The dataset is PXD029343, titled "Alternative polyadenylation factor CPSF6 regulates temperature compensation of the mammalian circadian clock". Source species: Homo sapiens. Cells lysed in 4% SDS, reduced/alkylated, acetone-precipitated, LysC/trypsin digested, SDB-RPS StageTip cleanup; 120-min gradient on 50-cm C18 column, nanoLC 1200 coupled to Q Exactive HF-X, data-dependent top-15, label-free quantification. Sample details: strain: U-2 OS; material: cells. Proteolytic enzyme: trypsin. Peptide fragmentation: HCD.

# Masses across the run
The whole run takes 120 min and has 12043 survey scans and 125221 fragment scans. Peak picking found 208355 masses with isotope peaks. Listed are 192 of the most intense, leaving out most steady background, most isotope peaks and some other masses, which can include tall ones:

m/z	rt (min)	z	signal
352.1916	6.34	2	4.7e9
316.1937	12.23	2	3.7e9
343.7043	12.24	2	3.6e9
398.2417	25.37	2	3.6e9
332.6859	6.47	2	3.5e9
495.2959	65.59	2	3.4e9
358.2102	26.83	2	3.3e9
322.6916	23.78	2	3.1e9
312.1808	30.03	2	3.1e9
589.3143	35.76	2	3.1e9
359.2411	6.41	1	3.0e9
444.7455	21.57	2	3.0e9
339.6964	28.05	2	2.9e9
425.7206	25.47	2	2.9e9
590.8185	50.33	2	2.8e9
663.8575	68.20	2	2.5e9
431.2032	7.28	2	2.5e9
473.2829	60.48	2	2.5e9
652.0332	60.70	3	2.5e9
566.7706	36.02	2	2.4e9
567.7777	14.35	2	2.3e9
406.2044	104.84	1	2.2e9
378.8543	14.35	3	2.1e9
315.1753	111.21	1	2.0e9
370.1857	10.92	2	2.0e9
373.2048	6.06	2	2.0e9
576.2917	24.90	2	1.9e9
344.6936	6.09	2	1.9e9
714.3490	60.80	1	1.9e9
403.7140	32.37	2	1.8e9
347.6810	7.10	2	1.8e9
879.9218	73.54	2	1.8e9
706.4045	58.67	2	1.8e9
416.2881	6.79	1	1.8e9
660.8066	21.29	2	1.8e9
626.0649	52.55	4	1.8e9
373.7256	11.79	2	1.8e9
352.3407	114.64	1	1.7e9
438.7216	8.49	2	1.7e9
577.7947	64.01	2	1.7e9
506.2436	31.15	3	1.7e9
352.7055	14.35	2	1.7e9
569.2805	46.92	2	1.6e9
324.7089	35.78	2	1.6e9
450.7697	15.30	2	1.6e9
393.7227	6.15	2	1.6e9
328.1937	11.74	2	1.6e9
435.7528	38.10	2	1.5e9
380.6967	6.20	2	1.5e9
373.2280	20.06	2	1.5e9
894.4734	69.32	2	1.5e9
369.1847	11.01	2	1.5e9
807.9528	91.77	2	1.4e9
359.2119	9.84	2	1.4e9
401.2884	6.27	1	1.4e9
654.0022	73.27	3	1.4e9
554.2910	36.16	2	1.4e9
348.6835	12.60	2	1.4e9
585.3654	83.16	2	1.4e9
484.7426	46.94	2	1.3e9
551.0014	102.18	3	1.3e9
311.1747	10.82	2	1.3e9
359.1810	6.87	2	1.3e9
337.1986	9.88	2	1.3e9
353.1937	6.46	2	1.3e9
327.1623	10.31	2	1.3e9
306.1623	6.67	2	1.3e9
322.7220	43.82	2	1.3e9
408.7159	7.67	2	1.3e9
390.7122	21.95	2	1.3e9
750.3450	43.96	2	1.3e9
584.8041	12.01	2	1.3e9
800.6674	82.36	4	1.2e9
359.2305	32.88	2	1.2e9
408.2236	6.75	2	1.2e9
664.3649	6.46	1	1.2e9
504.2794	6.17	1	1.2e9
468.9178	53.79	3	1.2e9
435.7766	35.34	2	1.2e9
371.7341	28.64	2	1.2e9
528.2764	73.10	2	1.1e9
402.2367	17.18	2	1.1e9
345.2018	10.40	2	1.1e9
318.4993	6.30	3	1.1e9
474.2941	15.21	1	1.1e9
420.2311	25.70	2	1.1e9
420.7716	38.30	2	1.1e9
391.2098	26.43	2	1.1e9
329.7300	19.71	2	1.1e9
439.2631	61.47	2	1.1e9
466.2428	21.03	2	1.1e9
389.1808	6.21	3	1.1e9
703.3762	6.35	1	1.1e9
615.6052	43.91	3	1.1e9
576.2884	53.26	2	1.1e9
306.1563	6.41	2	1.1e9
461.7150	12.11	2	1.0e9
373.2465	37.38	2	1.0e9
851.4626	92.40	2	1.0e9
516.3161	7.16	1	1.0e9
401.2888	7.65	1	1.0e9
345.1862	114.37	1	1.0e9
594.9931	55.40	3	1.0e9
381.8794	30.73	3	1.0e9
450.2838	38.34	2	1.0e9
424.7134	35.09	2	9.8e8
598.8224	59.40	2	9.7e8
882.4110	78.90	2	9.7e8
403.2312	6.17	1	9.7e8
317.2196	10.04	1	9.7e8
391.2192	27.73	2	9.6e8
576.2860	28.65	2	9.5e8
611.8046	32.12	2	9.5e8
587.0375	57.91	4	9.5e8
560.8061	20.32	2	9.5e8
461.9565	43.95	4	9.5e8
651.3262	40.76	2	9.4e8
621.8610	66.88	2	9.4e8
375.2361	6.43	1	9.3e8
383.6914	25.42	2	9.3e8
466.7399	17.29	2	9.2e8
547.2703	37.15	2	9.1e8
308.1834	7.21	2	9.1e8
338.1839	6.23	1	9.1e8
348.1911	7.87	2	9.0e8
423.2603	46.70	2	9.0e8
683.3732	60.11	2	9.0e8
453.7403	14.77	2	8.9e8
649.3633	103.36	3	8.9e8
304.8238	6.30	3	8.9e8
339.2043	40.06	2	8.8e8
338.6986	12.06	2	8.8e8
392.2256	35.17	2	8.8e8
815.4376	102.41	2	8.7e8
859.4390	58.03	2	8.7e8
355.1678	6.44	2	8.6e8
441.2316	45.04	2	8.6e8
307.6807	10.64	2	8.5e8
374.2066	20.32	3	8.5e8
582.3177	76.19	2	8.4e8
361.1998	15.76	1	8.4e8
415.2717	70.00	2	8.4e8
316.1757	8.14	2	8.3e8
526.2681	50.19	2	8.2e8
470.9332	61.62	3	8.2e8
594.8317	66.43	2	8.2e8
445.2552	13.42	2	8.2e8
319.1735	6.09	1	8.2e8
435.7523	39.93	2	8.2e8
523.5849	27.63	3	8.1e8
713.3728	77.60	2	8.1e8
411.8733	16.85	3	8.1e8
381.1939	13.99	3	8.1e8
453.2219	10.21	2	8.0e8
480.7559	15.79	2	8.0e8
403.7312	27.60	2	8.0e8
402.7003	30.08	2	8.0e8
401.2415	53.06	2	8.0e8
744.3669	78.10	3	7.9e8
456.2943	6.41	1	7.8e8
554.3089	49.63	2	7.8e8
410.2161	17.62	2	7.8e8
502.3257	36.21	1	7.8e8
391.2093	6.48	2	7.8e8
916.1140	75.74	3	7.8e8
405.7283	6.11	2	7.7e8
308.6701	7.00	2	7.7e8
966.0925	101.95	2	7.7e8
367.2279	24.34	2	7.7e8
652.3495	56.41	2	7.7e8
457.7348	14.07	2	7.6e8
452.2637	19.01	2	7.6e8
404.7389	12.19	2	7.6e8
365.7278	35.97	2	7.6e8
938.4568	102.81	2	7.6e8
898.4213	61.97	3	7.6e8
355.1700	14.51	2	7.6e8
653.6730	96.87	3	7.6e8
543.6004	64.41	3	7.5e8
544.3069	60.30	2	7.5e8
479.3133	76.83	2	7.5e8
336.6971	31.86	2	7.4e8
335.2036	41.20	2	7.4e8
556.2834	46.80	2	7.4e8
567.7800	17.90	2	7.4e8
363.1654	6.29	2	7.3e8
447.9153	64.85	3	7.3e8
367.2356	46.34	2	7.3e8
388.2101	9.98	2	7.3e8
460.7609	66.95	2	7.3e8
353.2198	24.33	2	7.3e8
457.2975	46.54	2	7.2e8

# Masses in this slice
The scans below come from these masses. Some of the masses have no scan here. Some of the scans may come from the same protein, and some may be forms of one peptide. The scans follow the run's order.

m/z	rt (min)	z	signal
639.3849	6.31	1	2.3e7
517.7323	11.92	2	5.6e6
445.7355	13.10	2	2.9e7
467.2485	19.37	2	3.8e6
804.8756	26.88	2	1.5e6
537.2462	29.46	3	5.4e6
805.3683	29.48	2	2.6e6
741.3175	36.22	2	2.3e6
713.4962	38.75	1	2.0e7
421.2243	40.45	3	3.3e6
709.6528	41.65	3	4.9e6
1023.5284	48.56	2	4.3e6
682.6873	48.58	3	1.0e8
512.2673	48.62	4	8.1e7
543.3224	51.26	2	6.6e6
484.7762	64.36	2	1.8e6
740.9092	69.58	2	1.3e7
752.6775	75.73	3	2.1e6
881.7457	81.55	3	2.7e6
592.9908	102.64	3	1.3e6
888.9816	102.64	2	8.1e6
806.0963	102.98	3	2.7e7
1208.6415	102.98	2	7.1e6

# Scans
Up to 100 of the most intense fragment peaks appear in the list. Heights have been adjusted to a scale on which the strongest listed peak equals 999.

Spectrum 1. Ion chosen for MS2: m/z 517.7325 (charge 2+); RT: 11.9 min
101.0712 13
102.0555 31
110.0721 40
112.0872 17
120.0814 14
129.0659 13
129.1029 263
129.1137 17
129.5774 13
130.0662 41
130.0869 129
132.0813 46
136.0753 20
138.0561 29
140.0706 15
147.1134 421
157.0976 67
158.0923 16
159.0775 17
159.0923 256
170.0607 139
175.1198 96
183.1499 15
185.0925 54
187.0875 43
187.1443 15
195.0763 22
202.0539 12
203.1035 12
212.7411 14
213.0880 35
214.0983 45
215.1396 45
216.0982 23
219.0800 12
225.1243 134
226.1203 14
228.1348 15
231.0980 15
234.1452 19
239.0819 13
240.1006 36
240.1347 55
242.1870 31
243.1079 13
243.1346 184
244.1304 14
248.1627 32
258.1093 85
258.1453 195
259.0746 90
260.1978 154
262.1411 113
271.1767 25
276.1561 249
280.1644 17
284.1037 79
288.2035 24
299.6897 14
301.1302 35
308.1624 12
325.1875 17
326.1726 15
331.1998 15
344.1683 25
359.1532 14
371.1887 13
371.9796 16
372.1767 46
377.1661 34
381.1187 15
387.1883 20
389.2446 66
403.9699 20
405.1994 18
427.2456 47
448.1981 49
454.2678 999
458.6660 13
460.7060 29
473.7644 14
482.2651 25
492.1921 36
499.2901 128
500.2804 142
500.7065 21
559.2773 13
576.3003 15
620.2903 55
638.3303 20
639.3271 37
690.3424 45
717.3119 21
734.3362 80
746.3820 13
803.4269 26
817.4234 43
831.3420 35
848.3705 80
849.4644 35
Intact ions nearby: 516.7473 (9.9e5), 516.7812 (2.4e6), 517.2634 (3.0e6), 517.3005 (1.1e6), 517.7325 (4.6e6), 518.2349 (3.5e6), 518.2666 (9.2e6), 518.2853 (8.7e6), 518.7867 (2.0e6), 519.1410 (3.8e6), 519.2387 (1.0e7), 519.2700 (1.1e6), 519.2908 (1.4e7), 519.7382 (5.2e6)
Assignment: WNNTAADDK
How sure: 0.99
Fragment assignments: 147.11 y1, 129.10 y1-18, 159.09 W immonium, 130.09 y1-17, 262.14 y2, 258.11 internal-AAD, 848.37 y8, 734.34 y7, 284.10 b2-17, 620.29 y6, 448.20 y4, 831.34 y8-17, 301.13 b2, 377.17 y3, 717.31 y7-17, 244.13 y2-18, 359.15 y3-18

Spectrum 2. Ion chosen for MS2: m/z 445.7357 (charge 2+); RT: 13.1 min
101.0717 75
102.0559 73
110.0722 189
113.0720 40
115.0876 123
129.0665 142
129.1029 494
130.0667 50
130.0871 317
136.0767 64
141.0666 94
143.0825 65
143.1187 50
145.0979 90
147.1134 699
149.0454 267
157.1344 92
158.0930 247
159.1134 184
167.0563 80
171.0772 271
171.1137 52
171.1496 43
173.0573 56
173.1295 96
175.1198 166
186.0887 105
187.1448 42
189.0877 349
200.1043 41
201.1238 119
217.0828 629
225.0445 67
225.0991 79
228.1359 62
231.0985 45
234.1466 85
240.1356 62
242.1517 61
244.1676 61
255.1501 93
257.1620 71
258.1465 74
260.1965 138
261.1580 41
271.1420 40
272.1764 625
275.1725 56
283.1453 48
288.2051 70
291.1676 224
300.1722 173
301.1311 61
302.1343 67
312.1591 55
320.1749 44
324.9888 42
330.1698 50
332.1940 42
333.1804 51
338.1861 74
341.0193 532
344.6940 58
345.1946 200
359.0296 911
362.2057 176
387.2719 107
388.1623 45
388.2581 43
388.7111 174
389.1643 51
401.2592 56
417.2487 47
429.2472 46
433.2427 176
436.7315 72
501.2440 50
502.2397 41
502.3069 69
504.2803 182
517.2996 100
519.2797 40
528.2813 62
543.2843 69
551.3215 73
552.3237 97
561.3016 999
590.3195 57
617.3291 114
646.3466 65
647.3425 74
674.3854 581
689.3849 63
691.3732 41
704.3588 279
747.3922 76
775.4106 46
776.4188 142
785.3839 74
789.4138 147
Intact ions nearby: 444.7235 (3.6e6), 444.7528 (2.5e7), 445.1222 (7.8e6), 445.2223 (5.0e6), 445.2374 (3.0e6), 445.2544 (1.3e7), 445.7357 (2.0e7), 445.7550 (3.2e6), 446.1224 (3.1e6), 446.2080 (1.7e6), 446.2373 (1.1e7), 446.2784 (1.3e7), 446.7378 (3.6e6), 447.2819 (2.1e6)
Assignment: TDLGAAAGSK
How sure: 0.99
Fragment assignments: 561.30 y7, 147.11 y1, 217.08 b2, 674.39 y8, 129.10 y1-18, 189.09 a2, 130.09 y1-17, 291.17 y3, 504.28 y6, 362.21 y4, 433.24 y5, 789.41 y9, 234.15 y2, 436.73 prec-18(2+), 242.15 internal-LGA, 312.16 b3-18, 330.17 b3, 200.10 internal-GAA, 271.14 internal-GAAA

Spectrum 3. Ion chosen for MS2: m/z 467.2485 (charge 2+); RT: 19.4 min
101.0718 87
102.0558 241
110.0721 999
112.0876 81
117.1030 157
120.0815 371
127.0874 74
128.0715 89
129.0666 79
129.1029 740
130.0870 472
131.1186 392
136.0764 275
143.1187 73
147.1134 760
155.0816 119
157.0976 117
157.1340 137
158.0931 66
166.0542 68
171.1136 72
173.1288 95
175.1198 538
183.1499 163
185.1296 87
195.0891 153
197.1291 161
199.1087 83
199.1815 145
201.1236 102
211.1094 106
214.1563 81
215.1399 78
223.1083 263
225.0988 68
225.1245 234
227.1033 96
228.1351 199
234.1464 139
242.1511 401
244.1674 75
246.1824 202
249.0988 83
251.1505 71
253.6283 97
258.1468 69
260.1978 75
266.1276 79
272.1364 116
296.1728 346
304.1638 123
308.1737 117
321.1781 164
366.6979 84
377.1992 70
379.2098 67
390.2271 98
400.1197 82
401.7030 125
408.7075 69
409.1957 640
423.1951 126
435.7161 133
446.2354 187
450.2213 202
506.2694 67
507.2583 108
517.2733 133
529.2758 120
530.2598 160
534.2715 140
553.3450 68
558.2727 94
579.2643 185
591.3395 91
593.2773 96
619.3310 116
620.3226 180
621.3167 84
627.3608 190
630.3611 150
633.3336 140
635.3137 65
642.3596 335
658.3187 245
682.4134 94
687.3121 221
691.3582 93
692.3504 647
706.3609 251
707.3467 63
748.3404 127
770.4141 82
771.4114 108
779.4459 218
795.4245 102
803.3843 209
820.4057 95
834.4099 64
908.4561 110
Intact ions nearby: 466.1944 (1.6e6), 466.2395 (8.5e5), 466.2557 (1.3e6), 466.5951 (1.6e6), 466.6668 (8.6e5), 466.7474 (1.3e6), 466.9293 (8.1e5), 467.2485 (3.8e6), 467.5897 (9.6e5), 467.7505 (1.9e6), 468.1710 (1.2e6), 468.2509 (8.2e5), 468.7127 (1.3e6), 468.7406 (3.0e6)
Assignment: VQLM[+15.9949]AAER
How sure: 0.90
Fragment assignments: 409.20 y7-17(2+), 175.12 y1, 642.36 y6-64, 706.36 y6, 102.06 E immonium, 228.14 b2, 446.24 y4, 304.16 y2, 529.28 y5-64, 211.11 b2-17, 593.28 y5, 101.07 Q immonium, 770.41 y7-64, 112.09 R-17 immonium, 408.71 y7-18(2+), 158.09 y1-17, 834.41 y7
Another precursor seems to contribute: LQIEESSK (2+, m/z 467.25): 147.11 y1, 234.15 y2, 242.15 b2, 321.18 y3, 450.22 y4, 579.26 y5, 692.35 y6, 820.41 y7

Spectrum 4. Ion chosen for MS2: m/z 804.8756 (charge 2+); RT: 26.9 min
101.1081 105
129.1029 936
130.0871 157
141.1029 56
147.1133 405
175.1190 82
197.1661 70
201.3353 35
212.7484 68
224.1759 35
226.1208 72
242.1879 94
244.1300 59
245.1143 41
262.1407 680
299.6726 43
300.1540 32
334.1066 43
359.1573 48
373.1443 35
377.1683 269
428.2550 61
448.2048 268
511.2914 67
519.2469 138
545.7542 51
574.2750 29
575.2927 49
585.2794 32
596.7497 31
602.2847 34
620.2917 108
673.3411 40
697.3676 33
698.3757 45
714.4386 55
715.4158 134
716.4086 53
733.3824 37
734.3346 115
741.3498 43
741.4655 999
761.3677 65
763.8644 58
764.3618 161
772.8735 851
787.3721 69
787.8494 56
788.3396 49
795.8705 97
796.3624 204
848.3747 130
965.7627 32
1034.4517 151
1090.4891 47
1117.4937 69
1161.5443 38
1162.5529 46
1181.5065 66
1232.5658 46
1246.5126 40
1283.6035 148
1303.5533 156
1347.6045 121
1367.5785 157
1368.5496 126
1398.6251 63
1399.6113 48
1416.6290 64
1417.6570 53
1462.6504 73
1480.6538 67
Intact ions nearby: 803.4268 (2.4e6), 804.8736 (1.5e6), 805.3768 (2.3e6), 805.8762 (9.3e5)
Relative to scan 1, the neutral mass is about 574.29 Da heavier. Recurring here: that scan's y1, y2, y3, y4, y6, y7 and y8.
Assignment: KLGEM[+15.9949]WNNTAADDK
How sure: 0.99
Fragment assignments: 129.10 y1-18, 772.87 prec-64(2+), 262.14 y2, 147.11 y1, 377.17 y3, 448.20 y4, 796.36 prec-17(2+), 1367.58 y12, 130.09 y1-17, 1303.55 y12-64, 1034.45 y9, 1283.60 b12-64, 519.25 y5, 848.37 y8, 1347.60 b12, 734.33 y7, 620.29 y6, 101.11 a1, 795.87 prec-18(2+), 242.19 b2, 1462.65 b13, 1117.49 y10-64, 1480.65 y13, 511.29 b5-64, 1181.51 y10, 761.37 b6, 1398.63 b13-64, 428.26 b4, 244.13 y2-18, 545.75 b9(2+), 575.29 b5, 359.16 y3-18, 1090.49 b9, 1232.57 b11, 1162.55 b10 iso1, 334.11 internal-GEM[+15.9949], 245.11 y2-17, 1161.54 b10, 224.18 b2-18, 602.28 y6-18, 697.37 b6-64, 300.15 internal-LGE

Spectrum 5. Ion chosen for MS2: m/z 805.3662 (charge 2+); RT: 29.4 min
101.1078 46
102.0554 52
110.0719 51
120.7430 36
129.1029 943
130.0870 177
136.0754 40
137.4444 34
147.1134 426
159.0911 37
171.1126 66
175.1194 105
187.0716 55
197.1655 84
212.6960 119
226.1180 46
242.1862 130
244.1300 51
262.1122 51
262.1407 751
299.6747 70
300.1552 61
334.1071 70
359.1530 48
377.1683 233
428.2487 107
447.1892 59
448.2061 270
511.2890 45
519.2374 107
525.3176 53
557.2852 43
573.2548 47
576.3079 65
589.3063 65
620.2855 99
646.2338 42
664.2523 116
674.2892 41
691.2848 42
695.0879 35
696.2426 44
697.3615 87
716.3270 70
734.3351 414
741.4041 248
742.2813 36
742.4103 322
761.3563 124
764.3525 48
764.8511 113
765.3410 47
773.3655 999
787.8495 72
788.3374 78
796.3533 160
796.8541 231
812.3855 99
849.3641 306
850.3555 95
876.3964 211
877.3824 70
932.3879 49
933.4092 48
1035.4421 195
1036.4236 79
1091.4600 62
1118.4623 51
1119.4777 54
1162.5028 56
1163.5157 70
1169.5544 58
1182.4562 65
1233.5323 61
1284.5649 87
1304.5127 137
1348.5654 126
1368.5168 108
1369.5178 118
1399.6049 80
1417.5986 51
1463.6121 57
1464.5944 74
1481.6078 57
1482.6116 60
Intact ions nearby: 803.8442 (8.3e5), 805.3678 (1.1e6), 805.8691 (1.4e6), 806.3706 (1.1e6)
Relative to scan 4, the neutral mass is about 0.98 Da heavier. The peaks in common include that scan's b6, y1, y2, y3, y4, y5, y6 and y7. Moved by the same mass: scan 4's b10 to 1162.50, b11 to 1233.53, b12 to 1348.57, b13 to 1463.61, y8 to 849.36.
Assignment: KLGEM[+15.9949]WN[+0.9840]NTAADDK
How sure: 0.98
Fragment assignments: 773.37 prec-64(2+), 129.10 y1-18, 262.14 y2, 147.11 y1, 734.34 y7, 849.36 y8, 448.21 y4, 377.17 y3, 796.85 prec-17(2+), 876.40 b7, 1035.44 y9, 130.09 y1-17, 796.35 prec-18(2+), 242.19 b2, 1348.57 b12, 761.36 b6, 1369.52 y12 iso1, 1368.52 y12, 428.25 b4, 519.24 y5, 620.29 y6, 697.36 b6-64, 1399.60 b13-64, 1464.59 y13-17, 716.33 y7-18, 334.11 internal-GEM[+15.9949], 1163.52 b10 iso1, 171.11 internal-LG, 1182.46 y10, 300.16 internal-LGE, 1233.53 b11, 1482.61 y13 iso1, 447.19 internal-LGEM[+15.9949], 1169.55 b11-64, 1463.61 b13, 1481.61 y13, 1162.50 b10, 187.07 internal-GE, 102.06 E immonium, 244.13 y2-18, 359.15 y3-18, 573.25 b10-17(2+), 101.11 a1, 511.29 b5-64, 557.29 b5-18, 159.09 W immonium

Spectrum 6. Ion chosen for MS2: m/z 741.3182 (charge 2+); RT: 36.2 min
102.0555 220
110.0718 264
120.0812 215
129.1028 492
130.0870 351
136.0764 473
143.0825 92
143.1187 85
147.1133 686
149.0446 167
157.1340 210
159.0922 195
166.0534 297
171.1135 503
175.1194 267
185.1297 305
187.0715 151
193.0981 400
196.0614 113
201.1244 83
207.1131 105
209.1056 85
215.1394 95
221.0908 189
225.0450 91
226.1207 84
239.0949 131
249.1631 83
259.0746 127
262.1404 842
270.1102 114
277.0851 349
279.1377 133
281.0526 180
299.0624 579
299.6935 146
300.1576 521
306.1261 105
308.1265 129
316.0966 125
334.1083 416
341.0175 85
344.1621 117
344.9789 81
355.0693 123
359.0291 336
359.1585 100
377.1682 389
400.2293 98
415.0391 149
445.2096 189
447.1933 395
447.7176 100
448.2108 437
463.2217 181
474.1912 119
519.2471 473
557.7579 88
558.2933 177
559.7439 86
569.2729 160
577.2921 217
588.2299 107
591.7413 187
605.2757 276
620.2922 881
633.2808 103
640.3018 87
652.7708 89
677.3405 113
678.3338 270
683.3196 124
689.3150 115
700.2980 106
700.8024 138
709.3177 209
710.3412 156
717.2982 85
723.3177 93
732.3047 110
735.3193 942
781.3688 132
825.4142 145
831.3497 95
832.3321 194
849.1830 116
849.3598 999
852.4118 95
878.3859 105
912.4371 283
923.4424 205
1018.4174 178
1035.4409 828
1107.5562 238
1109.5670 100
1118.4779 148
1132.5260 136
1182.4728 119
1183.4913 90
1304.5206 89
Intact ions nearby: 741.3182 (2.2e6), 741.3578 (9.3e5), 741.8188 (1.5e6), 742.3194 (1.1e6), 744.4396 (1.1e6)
Against scan 5, this peptide measures about 128.10 Da lighter. Recurring here: scan 5's y2, y3, y4, y5, y6, y8, y9 and y10. Shifted by that mass: that scan's b4 to 300.16 (b3 here).
Assignment: LGEM[+15.9949]WNN[+0.9840]TAADDK
How sure: 0.99
Fragment assignments: 849.36 y8, 735.32 y7, 620.29 y6, 262.14 y2, 1035.44 y9, 147.11 y1, 300.16 b3, 171.11 b2, 129.10 y1-18, 519.25 y5, 448.21 y4, 334.11 internal-GEM[+15.9949], 447.19 b4, 377.17 y3, 130.09 y1-17, 277.09 internal-EM[+15.9949], 102.06 E immonium, 709.32 prec-64(2+), 159.09 W immonium, 832.33 y8-17, 591.74 y10(2+), 1018.42 y9-17, 569.27 b5-64, 187.07 internal-GE, 1118.48 y10-64, 259.07 internal-EM[+15.9949]-18, 316.10 internal-GEM[+15.9949]-18, 683.32 b6-64, 1182.47 y10, 732.30 prec-18(2+), 359.16 y3-18, 831.35 y8-18, 143.08 internal-AA, 559.74 y10-64(2+), 143.12 a2

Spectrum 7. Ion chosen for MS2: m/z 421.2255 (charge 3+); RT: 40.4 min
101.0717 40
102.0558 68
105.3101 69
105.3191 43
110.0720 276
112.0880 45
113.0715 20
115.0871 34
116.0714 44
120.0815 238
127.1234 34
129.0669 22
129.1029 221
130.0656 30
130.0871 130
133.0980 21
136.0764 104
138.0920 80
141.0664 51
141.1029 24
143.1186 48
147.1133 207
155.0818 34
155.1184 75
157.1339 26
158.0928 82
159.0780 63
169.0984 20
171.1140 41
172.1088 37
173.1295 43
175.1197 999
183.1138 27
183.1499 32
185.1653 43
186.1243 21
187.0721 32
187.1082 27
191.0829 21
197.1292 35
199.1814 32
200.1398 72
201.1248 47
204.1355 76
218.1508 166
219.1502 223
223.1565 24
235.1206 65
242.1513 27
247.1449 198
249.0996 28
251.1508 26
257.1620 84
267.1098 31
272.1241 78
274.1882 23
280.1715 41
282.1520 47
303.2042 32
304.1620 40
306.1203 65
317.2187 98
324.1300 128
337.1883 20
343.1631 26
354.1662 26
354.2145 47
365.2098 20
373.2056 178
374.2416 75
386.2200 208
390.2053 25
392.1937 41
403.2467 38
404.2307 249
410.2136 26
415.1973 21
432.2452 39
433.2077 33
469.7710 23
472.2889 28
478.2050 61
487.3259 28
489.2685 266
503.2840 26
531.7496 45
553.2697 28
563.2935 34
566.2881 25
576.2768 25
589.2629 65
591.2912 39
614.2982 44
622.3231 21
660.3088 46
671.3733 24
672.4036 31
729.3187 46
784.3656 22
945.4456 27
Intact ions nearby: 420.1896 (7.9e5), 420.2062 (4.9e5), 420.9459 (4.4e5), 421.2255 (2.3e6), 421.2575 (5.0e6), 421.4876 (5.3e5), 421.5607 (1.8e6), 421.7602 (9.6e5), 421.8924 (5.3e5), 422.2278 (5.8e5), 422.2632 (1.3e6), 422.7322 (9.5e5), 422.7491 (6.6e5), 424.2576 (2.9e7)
Assignment: GEHPGLS[-18.0106]IGDVAK
How sure: 0.90
Fragment assignments: 110.07 H immonium, 489.27 y5, 129.10 y1-18, 147.11 y1, 218.15 y2, 130.09 y1-17, 324.13 b3, 317.22 y3, 272.12 internal-GDV, 200.14 y2-18, 102.06 E immonium, 306.12 b3-18, 159.08 a2, 478.21 b5, 201.12 y2-17, 660.31 b7, 591.29 b6, 432.25 y4, 563.29 a6, 187.07 b2, 945.45 b10, 343.16 internal-GDVA, 671.37 y7, 469.77 y10(2+), 337.19 internal-PGLS[-18.0106]

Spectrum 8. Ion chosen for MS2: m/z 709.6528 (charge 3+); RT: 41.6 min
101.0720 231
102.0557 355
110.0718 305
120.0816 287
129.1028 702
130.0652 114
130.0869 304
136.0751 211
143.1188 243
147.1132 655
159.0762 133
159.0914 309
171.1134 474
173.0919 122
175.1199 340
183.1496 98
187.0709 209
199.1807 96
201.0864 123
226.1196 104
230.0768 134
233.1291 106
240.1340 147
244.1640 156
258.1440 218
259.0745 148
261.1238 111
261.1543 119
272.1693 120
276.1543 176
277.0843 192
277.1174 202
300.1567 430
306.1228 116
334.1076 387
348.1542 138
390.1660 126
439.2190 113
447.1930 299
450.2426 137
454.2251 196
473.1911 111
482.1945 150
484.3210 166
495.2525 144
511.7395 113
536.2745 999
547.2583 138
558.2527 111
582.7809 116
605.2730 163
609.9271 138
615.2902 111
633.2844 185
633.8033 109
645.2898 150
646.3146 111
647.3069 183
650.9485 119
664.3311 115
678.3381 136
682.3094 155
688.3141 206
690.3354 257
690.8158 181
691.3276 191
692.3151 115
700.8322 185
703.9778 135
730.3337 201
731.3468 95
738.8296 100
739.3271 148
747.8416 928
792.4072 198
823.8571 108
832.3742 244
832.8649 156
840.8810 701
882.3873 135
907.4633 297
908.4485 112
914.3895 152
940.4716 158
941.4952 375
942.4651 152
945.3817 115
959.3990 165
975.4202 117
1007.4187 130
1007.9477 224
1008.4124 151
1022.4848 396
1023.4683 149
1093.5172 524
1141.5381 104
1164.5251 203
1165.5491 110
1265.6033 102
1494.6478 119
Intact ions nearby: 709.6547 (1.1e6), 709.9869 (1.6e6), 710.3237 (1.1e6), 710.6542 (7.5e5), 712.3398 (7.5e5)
Relative to scan 6, this peptide measures about 645.31 Da heavier. Recurring here: scan 6's b2, b3, b4 and y1. Moved by the same mass: that scan's y2 to 907.46 (y7 here), y3 to 1022.48 (y8 here), y4 to 1093.52 (y9 here), y6 to 1265.60 (y11 here), y8 to 1494.65 (y13 here).
Assignment: LGEM[+15.9949]WNN[+0.9840]TAADDKQPYEK
How sure: 0.60
Other contenders: LGEM[+15.9949]WN[+0.9840]NTAADDKQPYEK [0.35]
The fragments leave the site open.
Fragment assignments for the first candidate: 536.27 y4, 747.84 y13(2+), 129.10 y1-18, 840.88 y14(2+), 147.11 y1, 1093.52 y9, 171.11 b2, 300.16 b3, 1022.48 y8, 334.11 internal-GEM[+15.9949], 102.06 E immonium, 159.09 W immonium, 130.09 y1-17, 447.19 b4, 907.46 y7, 832.37 y14-17(2+), 143.12 a2, 101.07 Q immonium, 258.14 y2-18, 136.08 Y immonium, 187.07 internal-GE, 688.31 prec-64(3+), 454.23 y7(2+), 277.08 internal-EM[+15.9949], 647.31 y5-17, 690.82 y12(2+), 276.15 y2, 682.31 y12-17(2+), 914.39 y15(2+), 259.07 internal-EM[+15.9949]-18, 739.33 y13-17(2+), 547.26 y9(2+), 703.98 prec-17(3+), 230.08 internal-NN[+0.9840], 159.08 internal-GE-28, 1007.42 y17(2+), 390.17 internal-PYE, 173.09 internal-TA, 1494.65 y13, 582.78 y10(2+), 664.33 y5, 945.38 b8-18, 511.74 y8(2+), 439.22 y3, 261.12 internal-PY, 646.31 y5-18, 233.13 internal-PY-28, 226.12 internal-QP, 1265.60 y11, 738.83 y13-18(2+)

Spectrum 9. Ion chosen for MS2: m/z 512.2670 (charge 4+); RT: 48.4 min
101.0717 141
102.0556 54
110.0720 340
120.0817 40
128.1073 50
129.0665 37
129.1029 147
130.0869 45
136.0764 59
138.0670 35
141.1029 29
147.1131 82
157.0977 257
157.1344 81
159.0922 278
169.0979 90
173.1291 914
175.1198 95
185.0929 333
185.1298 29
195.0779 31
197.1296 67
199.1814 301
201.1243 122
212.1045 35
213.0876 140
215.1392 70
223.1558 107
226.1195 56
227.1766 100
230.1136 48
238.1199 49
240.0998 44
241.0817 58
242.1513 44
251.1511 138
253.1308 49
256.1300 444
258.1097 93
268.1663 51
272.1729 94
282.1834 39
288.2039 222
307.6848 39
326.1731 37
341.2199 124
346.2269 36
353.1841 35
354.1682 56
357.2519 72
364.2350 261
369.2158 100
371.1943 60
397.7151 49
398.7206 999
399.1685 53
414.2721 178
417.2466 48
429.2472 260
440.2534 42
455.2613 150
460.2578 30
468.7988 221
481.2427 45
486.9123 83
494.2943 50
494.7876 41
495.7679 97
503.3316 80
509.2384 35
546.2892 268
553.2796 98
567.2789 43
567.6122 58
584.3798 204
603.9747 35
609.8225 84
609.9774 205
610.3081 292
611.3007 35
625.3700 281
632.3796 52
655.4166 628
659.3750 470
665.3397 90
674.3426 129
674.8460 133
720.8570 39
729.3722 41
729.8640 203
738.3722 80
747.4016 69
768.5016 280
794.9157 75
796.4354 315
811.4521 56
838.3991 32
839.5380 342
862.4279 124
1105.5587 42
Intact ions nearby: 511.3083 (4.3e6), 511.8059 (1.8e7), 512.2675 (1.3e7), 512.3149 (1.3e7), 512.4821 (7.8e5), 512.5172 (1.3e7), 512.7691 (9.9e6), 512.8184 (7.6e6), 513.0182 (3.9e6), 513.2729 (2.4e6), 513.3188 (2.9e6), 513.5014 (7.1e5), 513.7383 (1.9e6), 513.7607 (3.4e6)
Assignment: SIQEIQELDKDDESLRK
How sure: 0.99
Fragment assignments: 173.13 a2, 729.86 y12-17(2+), 129.10 y1-18, 101.07 Q immonium, 674.85 y11(2+) iso1, 674.34 y11(2+), 862.43 y7, 201.12 b2, 553.28 y9(2+), 495.77 y8(2+), 665.34 y11-18(2+), 609.82 y10(2+), 147.11 y1, 503.33 y4, 738.37 y12(2+), 794.92 y13(2+), 747.40 y6, 102.06 E immonium, 632.38 y5, 130.09 y1-17, 1105.56 y9, 729.37 y12-18(2+), 307.68 y5-18(2+)
Another precursor seems to contribute: LLHIEELR (2+, m/z 511.81): 175.12 y1, 227.18 b2, 288.20 y2, 364.24 b3, 417.25 y3, 546.29 y4, 659.38 y5, 796.44 y6

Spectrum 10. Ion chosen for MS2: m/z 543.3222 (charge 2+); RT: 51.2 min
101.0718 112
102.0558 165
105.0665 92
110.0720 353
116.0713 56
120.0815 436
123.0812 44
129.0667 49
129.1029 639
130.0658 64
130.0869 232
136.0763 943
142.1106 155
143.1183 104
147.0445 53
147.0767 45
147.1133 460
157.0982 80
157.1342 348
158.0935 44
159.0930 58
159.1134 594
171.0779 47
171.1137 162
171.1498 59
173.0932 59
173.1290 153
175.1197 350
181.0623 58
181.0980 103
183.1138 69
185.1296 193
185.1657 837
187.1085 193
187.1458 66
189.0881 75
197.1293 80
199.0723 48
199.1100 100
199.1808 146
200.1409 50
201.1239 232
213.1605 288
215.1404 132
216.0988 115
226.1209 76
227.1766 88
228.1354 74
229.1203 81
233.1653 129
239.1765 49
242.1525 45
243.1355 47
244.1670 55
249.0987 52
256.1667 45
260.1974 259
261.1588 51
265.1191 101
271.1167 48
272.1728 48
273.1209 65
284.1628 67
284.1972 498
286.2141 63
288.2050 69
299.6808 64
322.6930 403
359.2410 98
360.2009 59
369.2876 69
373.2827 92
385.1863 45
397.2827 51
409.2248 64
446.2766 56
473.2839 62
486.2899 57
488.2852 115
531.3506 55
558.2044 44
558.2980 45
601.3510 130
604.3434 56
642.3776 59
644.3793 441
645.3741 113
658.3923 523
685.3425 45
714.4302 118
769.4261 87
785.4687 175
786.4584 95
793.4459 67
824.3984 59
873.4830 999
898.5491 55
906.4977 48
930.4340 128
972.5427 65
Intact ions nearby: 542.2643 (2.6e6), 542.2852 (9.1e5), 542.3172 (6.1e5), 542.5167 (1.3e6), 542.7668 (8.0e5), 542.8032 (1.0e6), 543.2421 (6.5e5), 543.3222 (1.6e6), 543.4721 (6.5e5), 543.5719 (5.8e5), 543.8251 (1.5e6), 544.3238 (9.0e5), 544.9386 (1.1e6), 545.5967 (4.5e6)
Assignment: LVSQGLEALR
How sure: 0.99
Fragment assignments: 873.48 y8, 185.17 a2, 658.39 y6, 175.12 y1, 213.16 b2, 102.06 E immonium, 488.29 y4, 101.07 Q immonium, 359.24 y3, 786.46 y7, 769.43 y7-17, 288.21 y2, 972.54 y9, 273.12 internal-SQG, 158.09 y1-17

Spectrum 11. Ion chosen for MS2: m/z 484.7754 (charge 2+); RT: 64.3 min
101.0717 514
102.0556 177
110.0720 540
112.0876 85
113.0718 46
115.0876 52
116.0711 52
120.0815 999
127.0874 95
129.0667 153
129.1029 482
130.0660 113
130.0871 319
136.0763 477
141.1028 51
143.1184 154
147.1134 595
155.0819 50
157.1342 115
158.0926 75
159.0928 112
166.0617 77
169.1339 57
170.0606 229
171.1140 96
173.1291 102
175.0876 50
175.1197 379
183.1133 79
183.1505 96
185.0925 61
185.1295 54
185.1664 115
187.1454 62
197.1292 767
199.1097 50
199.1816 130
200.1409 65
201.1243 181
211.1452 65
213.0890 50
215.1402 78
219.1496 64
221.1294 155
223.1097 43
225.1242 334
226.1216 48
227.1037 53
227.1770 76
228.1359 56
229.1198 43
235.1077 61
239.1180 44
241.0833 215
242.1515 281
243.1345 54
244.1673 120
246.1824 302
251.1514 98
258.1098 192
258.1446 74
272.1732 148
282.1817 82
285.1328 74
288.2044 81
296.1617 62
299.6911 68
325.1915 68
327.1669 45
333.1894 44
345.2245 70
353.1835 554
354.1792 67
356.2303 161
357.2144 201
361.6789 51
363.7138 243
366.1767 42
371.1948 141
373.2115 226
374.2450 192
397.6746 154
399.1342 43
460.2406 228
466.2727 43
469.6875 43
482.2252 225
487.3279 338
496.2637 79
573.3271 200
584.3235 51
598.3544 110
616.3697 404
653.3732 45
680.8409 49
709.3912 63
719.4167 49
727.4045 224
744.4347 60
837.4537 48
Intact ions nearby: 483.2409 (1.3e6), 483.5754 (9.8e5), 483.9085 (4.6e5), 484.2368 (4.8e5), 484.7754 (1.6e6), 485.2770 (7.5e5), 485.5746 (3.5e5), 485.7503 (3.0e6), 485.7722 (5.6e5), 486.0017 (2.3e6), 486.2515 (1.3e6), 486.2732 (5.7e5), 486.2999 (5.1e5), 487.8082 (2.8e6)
Assignment: [-17.0265]-QLQERRR
How sure: 0.85
Fragment assignments: 197.13 a2, 353.18 b3, 101.07 Q immonium, 616.37 y4, 175.12 y1, 487.33 y3, 225.12 b2, 363.71 y5-18(2+), 482.23 b4, 727.40 y5-17, 102.06 E immonium, 371.19 internal-LQE, 598.35 y4-18, 112.09 R-17 immonium, 158.09 y1-17, 325.19 a3, 744.43 y5

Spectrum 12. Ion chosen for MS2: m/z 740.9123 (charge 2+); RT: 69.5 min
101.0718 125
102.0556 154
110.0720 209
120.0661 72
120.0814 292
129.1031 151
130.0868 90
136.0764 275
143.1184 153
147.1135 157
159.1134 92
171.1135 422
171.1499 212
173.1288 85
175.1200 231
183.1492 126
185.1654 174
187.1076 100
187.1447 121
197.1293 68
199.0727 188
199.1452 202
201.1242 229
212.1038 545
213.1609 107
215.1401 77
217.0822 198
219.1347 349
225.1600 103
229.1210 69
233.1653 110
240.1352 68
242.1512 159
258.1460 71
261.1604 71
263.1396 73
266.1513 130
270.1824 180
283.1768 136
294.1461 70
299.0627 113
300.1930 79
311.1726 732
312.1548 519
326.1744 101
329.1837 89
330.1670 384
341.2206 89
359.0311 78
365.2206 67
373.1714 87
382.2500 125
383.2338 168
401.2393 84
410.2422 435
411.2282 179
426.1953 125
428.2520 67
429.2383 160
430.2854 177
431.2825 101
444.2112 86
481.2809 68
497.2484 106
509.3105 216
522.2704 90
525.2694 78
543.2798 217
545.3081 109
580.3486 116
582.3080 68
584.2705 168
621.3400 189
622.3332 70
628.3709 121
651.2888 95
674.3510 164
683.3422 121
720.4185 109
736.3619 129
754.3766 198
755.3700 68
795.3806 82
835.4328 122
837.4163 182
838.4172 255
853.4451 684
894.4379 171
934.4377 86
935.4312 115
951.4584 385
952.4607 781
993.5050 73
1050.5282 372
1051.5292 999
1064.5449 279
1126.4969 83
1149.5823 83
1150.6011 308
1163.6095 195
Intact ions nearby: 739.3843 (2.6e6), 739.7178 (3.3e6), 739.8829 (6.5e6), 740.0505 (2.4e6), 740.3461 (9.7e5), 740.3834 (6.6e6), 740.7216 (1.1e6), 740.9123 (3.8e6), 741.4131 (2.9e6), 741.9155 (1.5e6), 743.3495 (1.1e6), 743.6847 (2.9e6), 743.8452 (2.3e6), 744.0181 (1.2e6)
Assignment: VAVSADPNVPNVVVT
How sure: 0.99
Fragment assignments: 311.17 internal-PNV, 853.45 b9, 410.24 b5-18, 171.11 b2, 219.13 y2, 1064.54 b11, 201.12 y2-18, 543.28 b6, 509.31 internal-PNVVV, 754.38 b8, 1163.61 b12, 621.34 internal-PNVPNV, 270.18 b3, 102.06 y1-18, 143.12 a2, 736.36 b8-18, 835.43 b9-18, 628.37 y6, 522.27 internal-PNVPN, 329.18 internal-AVSA, 373.17 internal-VSAD, 300.19 y3-18, 525.27 b6-18, 120.07 y1, 258.15 internal-AVS, 240.14 internal-AVS-18, 428.25 b5

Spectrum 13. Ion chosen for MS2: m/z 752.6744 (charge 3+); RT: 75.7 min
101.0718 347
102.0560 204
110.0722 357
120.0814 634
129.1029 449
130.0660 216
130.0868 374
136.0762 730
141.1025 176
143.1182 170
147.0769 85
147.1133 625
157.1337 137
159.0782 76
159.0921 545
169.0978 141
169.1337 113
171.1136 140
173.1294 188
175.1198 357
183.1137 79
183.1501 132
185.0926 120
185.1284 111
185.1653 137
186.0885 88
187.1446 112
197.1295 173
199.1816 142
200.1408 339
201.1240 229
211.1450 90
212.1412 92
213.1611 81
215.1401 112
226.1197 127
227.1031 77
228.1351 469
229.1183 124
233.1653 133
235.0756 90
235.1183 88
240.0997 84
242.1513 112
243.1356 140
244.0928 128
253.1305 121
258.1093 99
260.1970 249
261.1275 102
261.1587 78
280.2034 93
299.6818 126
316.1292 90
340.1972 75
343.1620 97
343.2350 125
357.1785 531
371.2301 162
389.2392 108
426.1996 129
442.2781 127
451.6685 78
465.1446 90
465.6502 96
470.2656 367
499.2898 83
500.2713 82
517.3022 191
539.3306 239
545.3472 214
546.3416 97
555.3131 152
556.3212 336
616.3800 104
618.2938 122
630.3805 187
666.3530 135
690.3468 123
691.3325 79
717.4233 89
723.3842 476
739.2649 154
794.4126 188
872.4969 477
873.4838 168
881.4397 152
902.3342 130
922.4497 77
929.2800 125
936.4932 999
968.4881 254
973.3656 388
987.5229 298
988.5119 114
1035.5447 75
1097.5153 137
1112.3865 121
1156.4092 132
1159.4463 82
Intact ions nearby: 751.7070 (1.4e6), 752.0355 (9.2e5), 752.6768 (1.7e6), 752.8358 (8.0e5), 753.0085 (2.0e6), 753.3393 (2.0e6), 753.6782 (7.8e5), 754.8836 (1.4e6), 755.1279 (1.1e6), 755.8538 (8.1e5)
Assignment: APQETYADIGGLDNQIQEIK, carrying an iron(III) ion in place of three protons (+52.911 Da) at an undetermined site
How sure: 0.90
Fragment assignments: 136.08 Y immonium, 147.11 y1, 872.50 y7, 228.14 internal-IGG, 129.10 y1-18, 130.09 y1-17, 101.07 Q immonium, 987.52 y8, 260.20 y2, 102.06 E immonium, 517.30 y4, 630.38 y5, 141.10 a2, 371.23 y3-18, 169.10 b2, 1156.41 b11, 426.20 b4, 929.28 b8, 389.24 y3, 343.16 internal-LDN, 499.29 y4-18, 500.27 y4-17

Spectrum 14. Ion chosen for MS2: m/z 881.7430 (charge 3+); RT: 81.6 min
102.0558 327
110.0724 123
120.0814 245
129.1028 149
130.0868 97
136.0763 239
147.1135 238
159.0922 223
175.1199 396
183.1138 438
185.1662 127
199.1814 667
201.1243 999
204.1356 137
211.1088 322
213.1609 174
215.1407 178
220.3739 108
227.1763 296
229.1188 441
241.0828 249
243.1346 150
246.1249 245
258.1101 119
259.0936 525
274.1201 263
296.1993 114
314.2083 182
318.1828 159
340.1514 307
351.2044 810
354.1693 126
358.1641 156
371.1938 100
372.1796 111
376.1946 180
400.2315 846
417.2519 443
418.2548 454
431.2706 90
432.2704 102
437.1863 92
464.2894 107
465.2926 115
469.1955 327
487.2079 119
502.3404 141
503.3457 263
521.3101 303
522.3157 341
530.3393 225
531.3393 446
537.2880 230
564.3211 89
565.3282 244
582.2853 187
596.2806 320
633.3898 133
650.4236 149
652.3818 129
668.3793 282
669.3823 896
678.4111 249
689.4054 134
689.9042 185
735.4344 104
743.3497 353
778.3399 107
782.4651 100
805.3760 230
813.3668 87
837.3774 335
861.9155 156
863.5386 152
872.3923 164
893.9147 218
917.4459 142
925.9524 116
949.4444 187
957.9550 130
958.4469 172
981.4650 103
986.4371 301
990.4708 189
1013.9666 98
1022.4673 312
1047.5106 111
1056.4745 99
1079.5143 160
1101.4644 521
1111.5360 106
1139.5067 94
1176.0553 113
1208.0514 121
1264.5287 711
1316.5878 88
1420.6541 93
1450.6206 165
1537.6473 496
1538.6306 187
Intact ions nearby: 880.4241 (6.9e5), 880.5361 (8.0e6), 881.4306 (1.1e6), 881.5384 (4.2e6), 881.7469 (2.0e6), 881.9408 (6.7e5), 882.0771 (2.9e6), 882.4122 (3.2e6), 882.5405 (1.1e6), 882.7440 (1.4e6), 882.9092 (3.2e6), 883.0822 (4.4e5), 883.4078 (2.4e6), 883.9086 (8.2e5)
Assignment: EVEELEQLTQQLM[+15.9949]QDM[+15.9949]EHPQR
How sure: 0.99
Fragment assignments: 201.12 a2, 400.23 y3, 229.12 b2, 175.12 y1, 837.38 y13(2+), 102.06 a1, 469.20 b4-18, 211.11 b2-18, 1022.47 y16(2+), 340.15 b3-18, 537.29 y4, 805.38 y13-64(2+), 893.91 y14(2+), 990.47 y16-64(2+), 582.29 b5-18, 949.44 y15-17(2+), 861.92 y14-64(2+), 358.16 b3, 957.96 y15(2+), 354.17 internal-EEL-18, 110.07 H immonium, 1208.05 y19(2+), 487.21 b4, 925.95 y15-64(2+), 1176.06 y19-64(2+), 372.18 internal-EEL, 778.34 y12-17(2+), 371.19 internal-LEQ, 1013.97 y16-17(2+), 1316.59 y10, 813.37 y6
Another precursor seems to contribute: LISWYDNEFGYSNR (2+, m/z 882.41): 227.18 b2, 314.21 b3, 376.19 y3, 596.28 y5, 743.35 y6, 872.39 y7, 986.44 y8, 1101.46 y9, 1264.53 y10, 1537.65 y12

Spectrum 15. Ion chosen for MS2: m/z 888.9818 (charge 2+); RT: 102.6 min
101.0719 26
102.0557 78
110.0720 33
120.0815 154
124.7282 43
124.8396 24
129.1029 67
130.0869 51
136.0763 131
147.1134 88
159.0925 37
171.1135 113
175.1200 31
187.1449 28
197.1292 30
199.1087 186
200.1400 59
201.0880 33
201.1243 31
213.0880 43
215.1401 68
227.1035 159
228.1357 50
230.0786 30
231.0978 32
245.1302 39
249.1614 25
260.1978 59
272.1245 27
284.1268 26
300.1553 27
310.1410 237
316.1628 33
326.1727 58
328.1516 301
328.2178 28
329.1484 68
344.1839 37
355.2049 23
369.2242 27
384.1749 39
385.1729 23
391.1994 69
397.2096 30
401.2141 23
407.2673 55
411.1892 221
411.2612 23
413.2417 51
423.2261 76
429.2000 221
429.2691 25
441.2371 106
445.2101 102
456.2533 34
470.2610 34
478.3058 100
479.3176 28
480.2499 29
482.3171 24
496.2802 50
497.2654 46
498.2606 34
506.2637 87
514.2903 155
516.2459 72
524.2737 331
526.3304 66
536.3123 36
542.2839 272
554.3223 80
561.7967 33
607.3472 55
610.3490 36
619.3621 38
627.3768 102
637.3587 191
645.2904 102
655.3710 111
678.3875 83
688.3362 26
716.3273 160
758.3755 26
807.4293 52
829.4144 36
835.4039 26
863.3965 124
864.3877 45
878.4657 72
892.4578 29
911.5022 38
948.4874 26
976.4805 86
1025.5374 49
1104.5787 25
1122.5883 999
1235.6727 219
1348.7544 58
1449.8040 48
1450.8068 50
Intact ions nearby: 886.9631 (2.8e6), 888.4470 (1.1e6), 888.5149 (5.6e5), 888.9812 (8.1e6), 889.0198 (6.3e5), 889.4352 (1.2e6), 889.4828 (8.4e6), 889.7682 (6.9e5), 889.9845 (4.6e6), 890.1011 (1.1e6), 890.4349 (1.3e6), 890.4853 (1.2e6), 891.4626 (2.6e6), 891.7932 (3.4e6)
Assignment: TPETLLPFAEAEAFLK
How sure: 0.99
Fragment assignments: 1122.59 y10, 524.27 b5-18, 328.15 b3, 542.28 b5, 310.14 b3-18, 429.20 b4, 411.19 b4-18, 1235.67 y11, 637.36 b6-18, 199.11 b2, 227.10 internal-PE, 514.29 a5, 120.08 F immonium, 171.11 a2, 655.37 b6, 441.24 internal-PETL, 627.38 a6, 445.21 internal-PFAE, 645.29 internal-PFAEAE, 478.31 y4, 147.11 y1, 678.39 y6, 554.32 internal-PETLL, 102.06 E immonium, 516.25 internal-PFAEA, 878.47 y8, 215.14 internal-TL, 129.10 y1-18, 260.20 y2, 1348.75 y12, 326.17 internal-ETL-18, 407.27 y3, 607.35 y5, 807.43 y7, 130.09 y1-17, 1450.81 y13 iso1, 1025.54 y9, 1449.80 y13, 213.09 internal-ET-18, 245.13 internal-PF, 344.18 internal-ETL, 201.09 internal-AE, 561.80 y10(2+), 231.10 internal-ET, 197.13 internal-TL-18, 187.14 internal-TL-28, 272.12 internal-AEA, 300.16 a3, 1104.58 y10-18

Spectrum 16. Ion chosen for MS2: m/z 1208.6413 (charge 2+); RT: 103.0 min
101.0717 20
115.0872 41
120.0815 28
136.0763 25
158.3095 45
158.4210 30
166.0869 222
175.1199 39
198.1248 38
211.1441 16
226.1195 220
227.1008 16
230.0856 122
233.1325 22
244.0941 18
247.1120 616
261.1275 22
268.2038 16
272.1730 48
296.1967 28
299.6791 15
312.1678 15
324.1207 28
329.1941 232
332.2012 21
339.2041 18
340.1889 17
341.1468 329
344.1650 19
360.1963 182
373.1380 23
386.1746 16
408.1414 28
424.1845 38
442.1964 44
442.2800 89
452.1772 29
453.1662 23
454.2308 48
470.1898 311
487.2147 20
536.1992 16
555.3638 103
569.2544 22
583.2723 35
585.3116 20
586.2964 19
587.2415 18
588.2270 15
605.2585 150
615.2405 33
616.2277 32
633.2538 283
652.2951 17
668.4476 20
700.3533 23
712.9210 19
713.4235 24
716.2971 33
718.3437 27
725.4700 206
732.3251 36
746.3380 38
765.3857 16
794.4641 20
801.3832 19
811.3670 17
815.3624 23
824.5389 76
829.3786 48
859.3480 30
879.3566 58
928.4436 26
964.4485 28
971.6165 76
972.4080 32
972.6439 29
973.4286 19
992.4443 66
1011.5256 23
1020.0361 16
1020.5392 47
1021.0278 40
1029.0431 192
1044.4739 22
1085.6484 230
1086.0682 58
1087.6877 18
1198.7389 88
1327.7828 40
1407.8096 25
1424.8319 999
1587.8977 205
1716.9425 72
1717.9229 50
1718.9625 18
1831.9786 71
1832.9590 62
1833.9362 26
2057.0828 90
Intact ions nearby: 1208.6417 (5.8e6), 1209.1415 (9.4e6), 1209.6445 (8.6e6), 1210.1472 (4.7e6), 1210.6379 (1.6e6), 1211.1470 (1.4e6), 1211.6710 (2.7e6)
Assignment: VM[+15.9949]IPQDEYPEINFVGLLIGPR
How sure: 0.99
Fragment assignments: 1424.83 y13, 247.11 b2, 341.15 internal-PQD, 470.19 internal-PQDE, 633.25 internal-PQDEY, 329.19 y3, 1085.65 y10, 226.12 internal-PQ, 725.47 y7, 1587.90 y14, 1029.04 y18(2+), 360.20 b3, 555.36 y5, 2057.08 y18, 442.28 y4, 1198.74 y11, 971.62 y9, 824.54 y8, 1716.94 y15, 1831.98 y16, 992.44 b8, 272.17 y2, 829.38 b7, 454.23 internal-IPQD, 1020.54 y18-17(2+), 1327.78 y12, 175.12 y1, 198.12 internal-PQ-28, 964.45 a8, 120.08 F immonium, 408.14 internal-DEY, 296.20 b3-64, 928.44 b8-64, 1407.81 y13-17, 136.08 Y immonium, 713.42 y13(2+) iso1, 373.14 internal-QDE, 233.13 internal-M[+15.9949]I-28, 261.13 internal-M[+15.9949]I, 332.20 a3, 668.45 y6, 585.31 b5, 101.07 Q immonium, 712.92 y13(2+), 801.38 a7, 339.20 internal-IPQ, 244.09 internal-QD, 811.37 b7-18, 340.19 internal-PEI, 1020.04 y18-18(2+), 211.14 internal-IP, 765.39 b7-64, 536.20 internal-QDEY, 312.17 y3-17

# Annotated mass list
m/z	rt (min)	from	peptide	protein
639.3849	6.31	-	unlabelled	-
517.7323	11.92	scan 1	WNNTAADDK	HMGB1 (or a close relative)
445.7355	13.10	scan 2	TDLGAAAGSK	NHP2
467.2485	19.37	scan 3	VQLM[+15.9949]AAER	RNF40
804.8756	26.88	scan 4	KLGEM[+15.9949]WNNTAADDK	HMGB1 (or a close relative)
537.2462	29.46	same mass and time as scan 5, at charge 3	KLGEM[+15.9949]WN[+0.9840]NTAADDK	HMGB1 (or a close relative)
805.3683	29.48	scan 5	KLGEM[+15.9949]WN[+0.9840]NTAADDK	HMGB1 (or a close relative)
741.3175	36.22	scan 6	LGEM[+15.9949]WNN[+0.9840]TAADDK	HMGB1 (or a close relative)
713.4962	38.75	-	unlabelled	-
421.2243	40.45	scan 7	GEHPGLS[-18.0106]IGDVAK	HMGB1 (or a close relative)
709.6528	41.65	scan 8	LGEM[+15.9949]WNN[+0.9840]TAADDKQPYEK (site uncertain)	HMGB1
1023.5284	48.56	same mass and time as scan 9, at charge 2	SIQEIQELDKDDESLRK	ARHGDIA
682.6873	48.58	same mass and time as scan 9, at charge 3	SIQEIQELDKDDESLRK	ARHGDIA
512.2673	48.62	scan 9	SIQEIQELDKDDESLRK	ARHGDIA
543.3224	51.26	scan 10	LVSQGLEALR	KLC4
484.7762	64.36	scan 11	[-17.0265]-QLQERRR	MAP7D1
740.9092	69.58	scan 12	VAVSADPNVPNVVVT	ARHGDIA
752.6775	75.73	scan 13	APQETYADIGGLDNQIQEIK + an iron(III) ion in place of three protons (+52.911 Da) (site open)	PSMC1
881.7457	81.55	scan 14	EVEELEQLTQQLM[+15.9949]QDM[+15.9949]EHPQR	ZYX
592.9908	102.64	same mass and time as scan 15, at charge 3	TPETLLPFAEAEAFLK	MAP7D1
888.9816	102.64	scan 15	TPETLLPFAEAEAFLK	MAP7D1
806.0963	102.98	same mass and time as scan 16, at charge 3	VM[+15.9949]IPQDEYPEINFVGLLIGPR	SF1
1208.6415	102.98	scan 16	VM[+15.9949]IPQDEYPEINFVGLLIGPR	SF1

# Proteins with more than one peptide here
- Scans 1, 4, 5, 6, 7 and 8: 5 peptides of High mobility group protein B1 (HMGB1, P09429). These scans cover residues 115-146 of its 215 residues. 4 of the peptides could also come from a close relative.
- Scans 9 and 12: 2 peptides of Rho GDP-dissociation inhibitor 1 (ARHGDIA, P52565). These scans cover residues 34-50 and 59-73 of its 204 residues.
- Scans 11 and 15: 2 peptides of MAP7 domain-containing protein 1 (MAP7D1, Q3KQU3). These scans cover residues 174-180 and 813-828 of its 841 residues.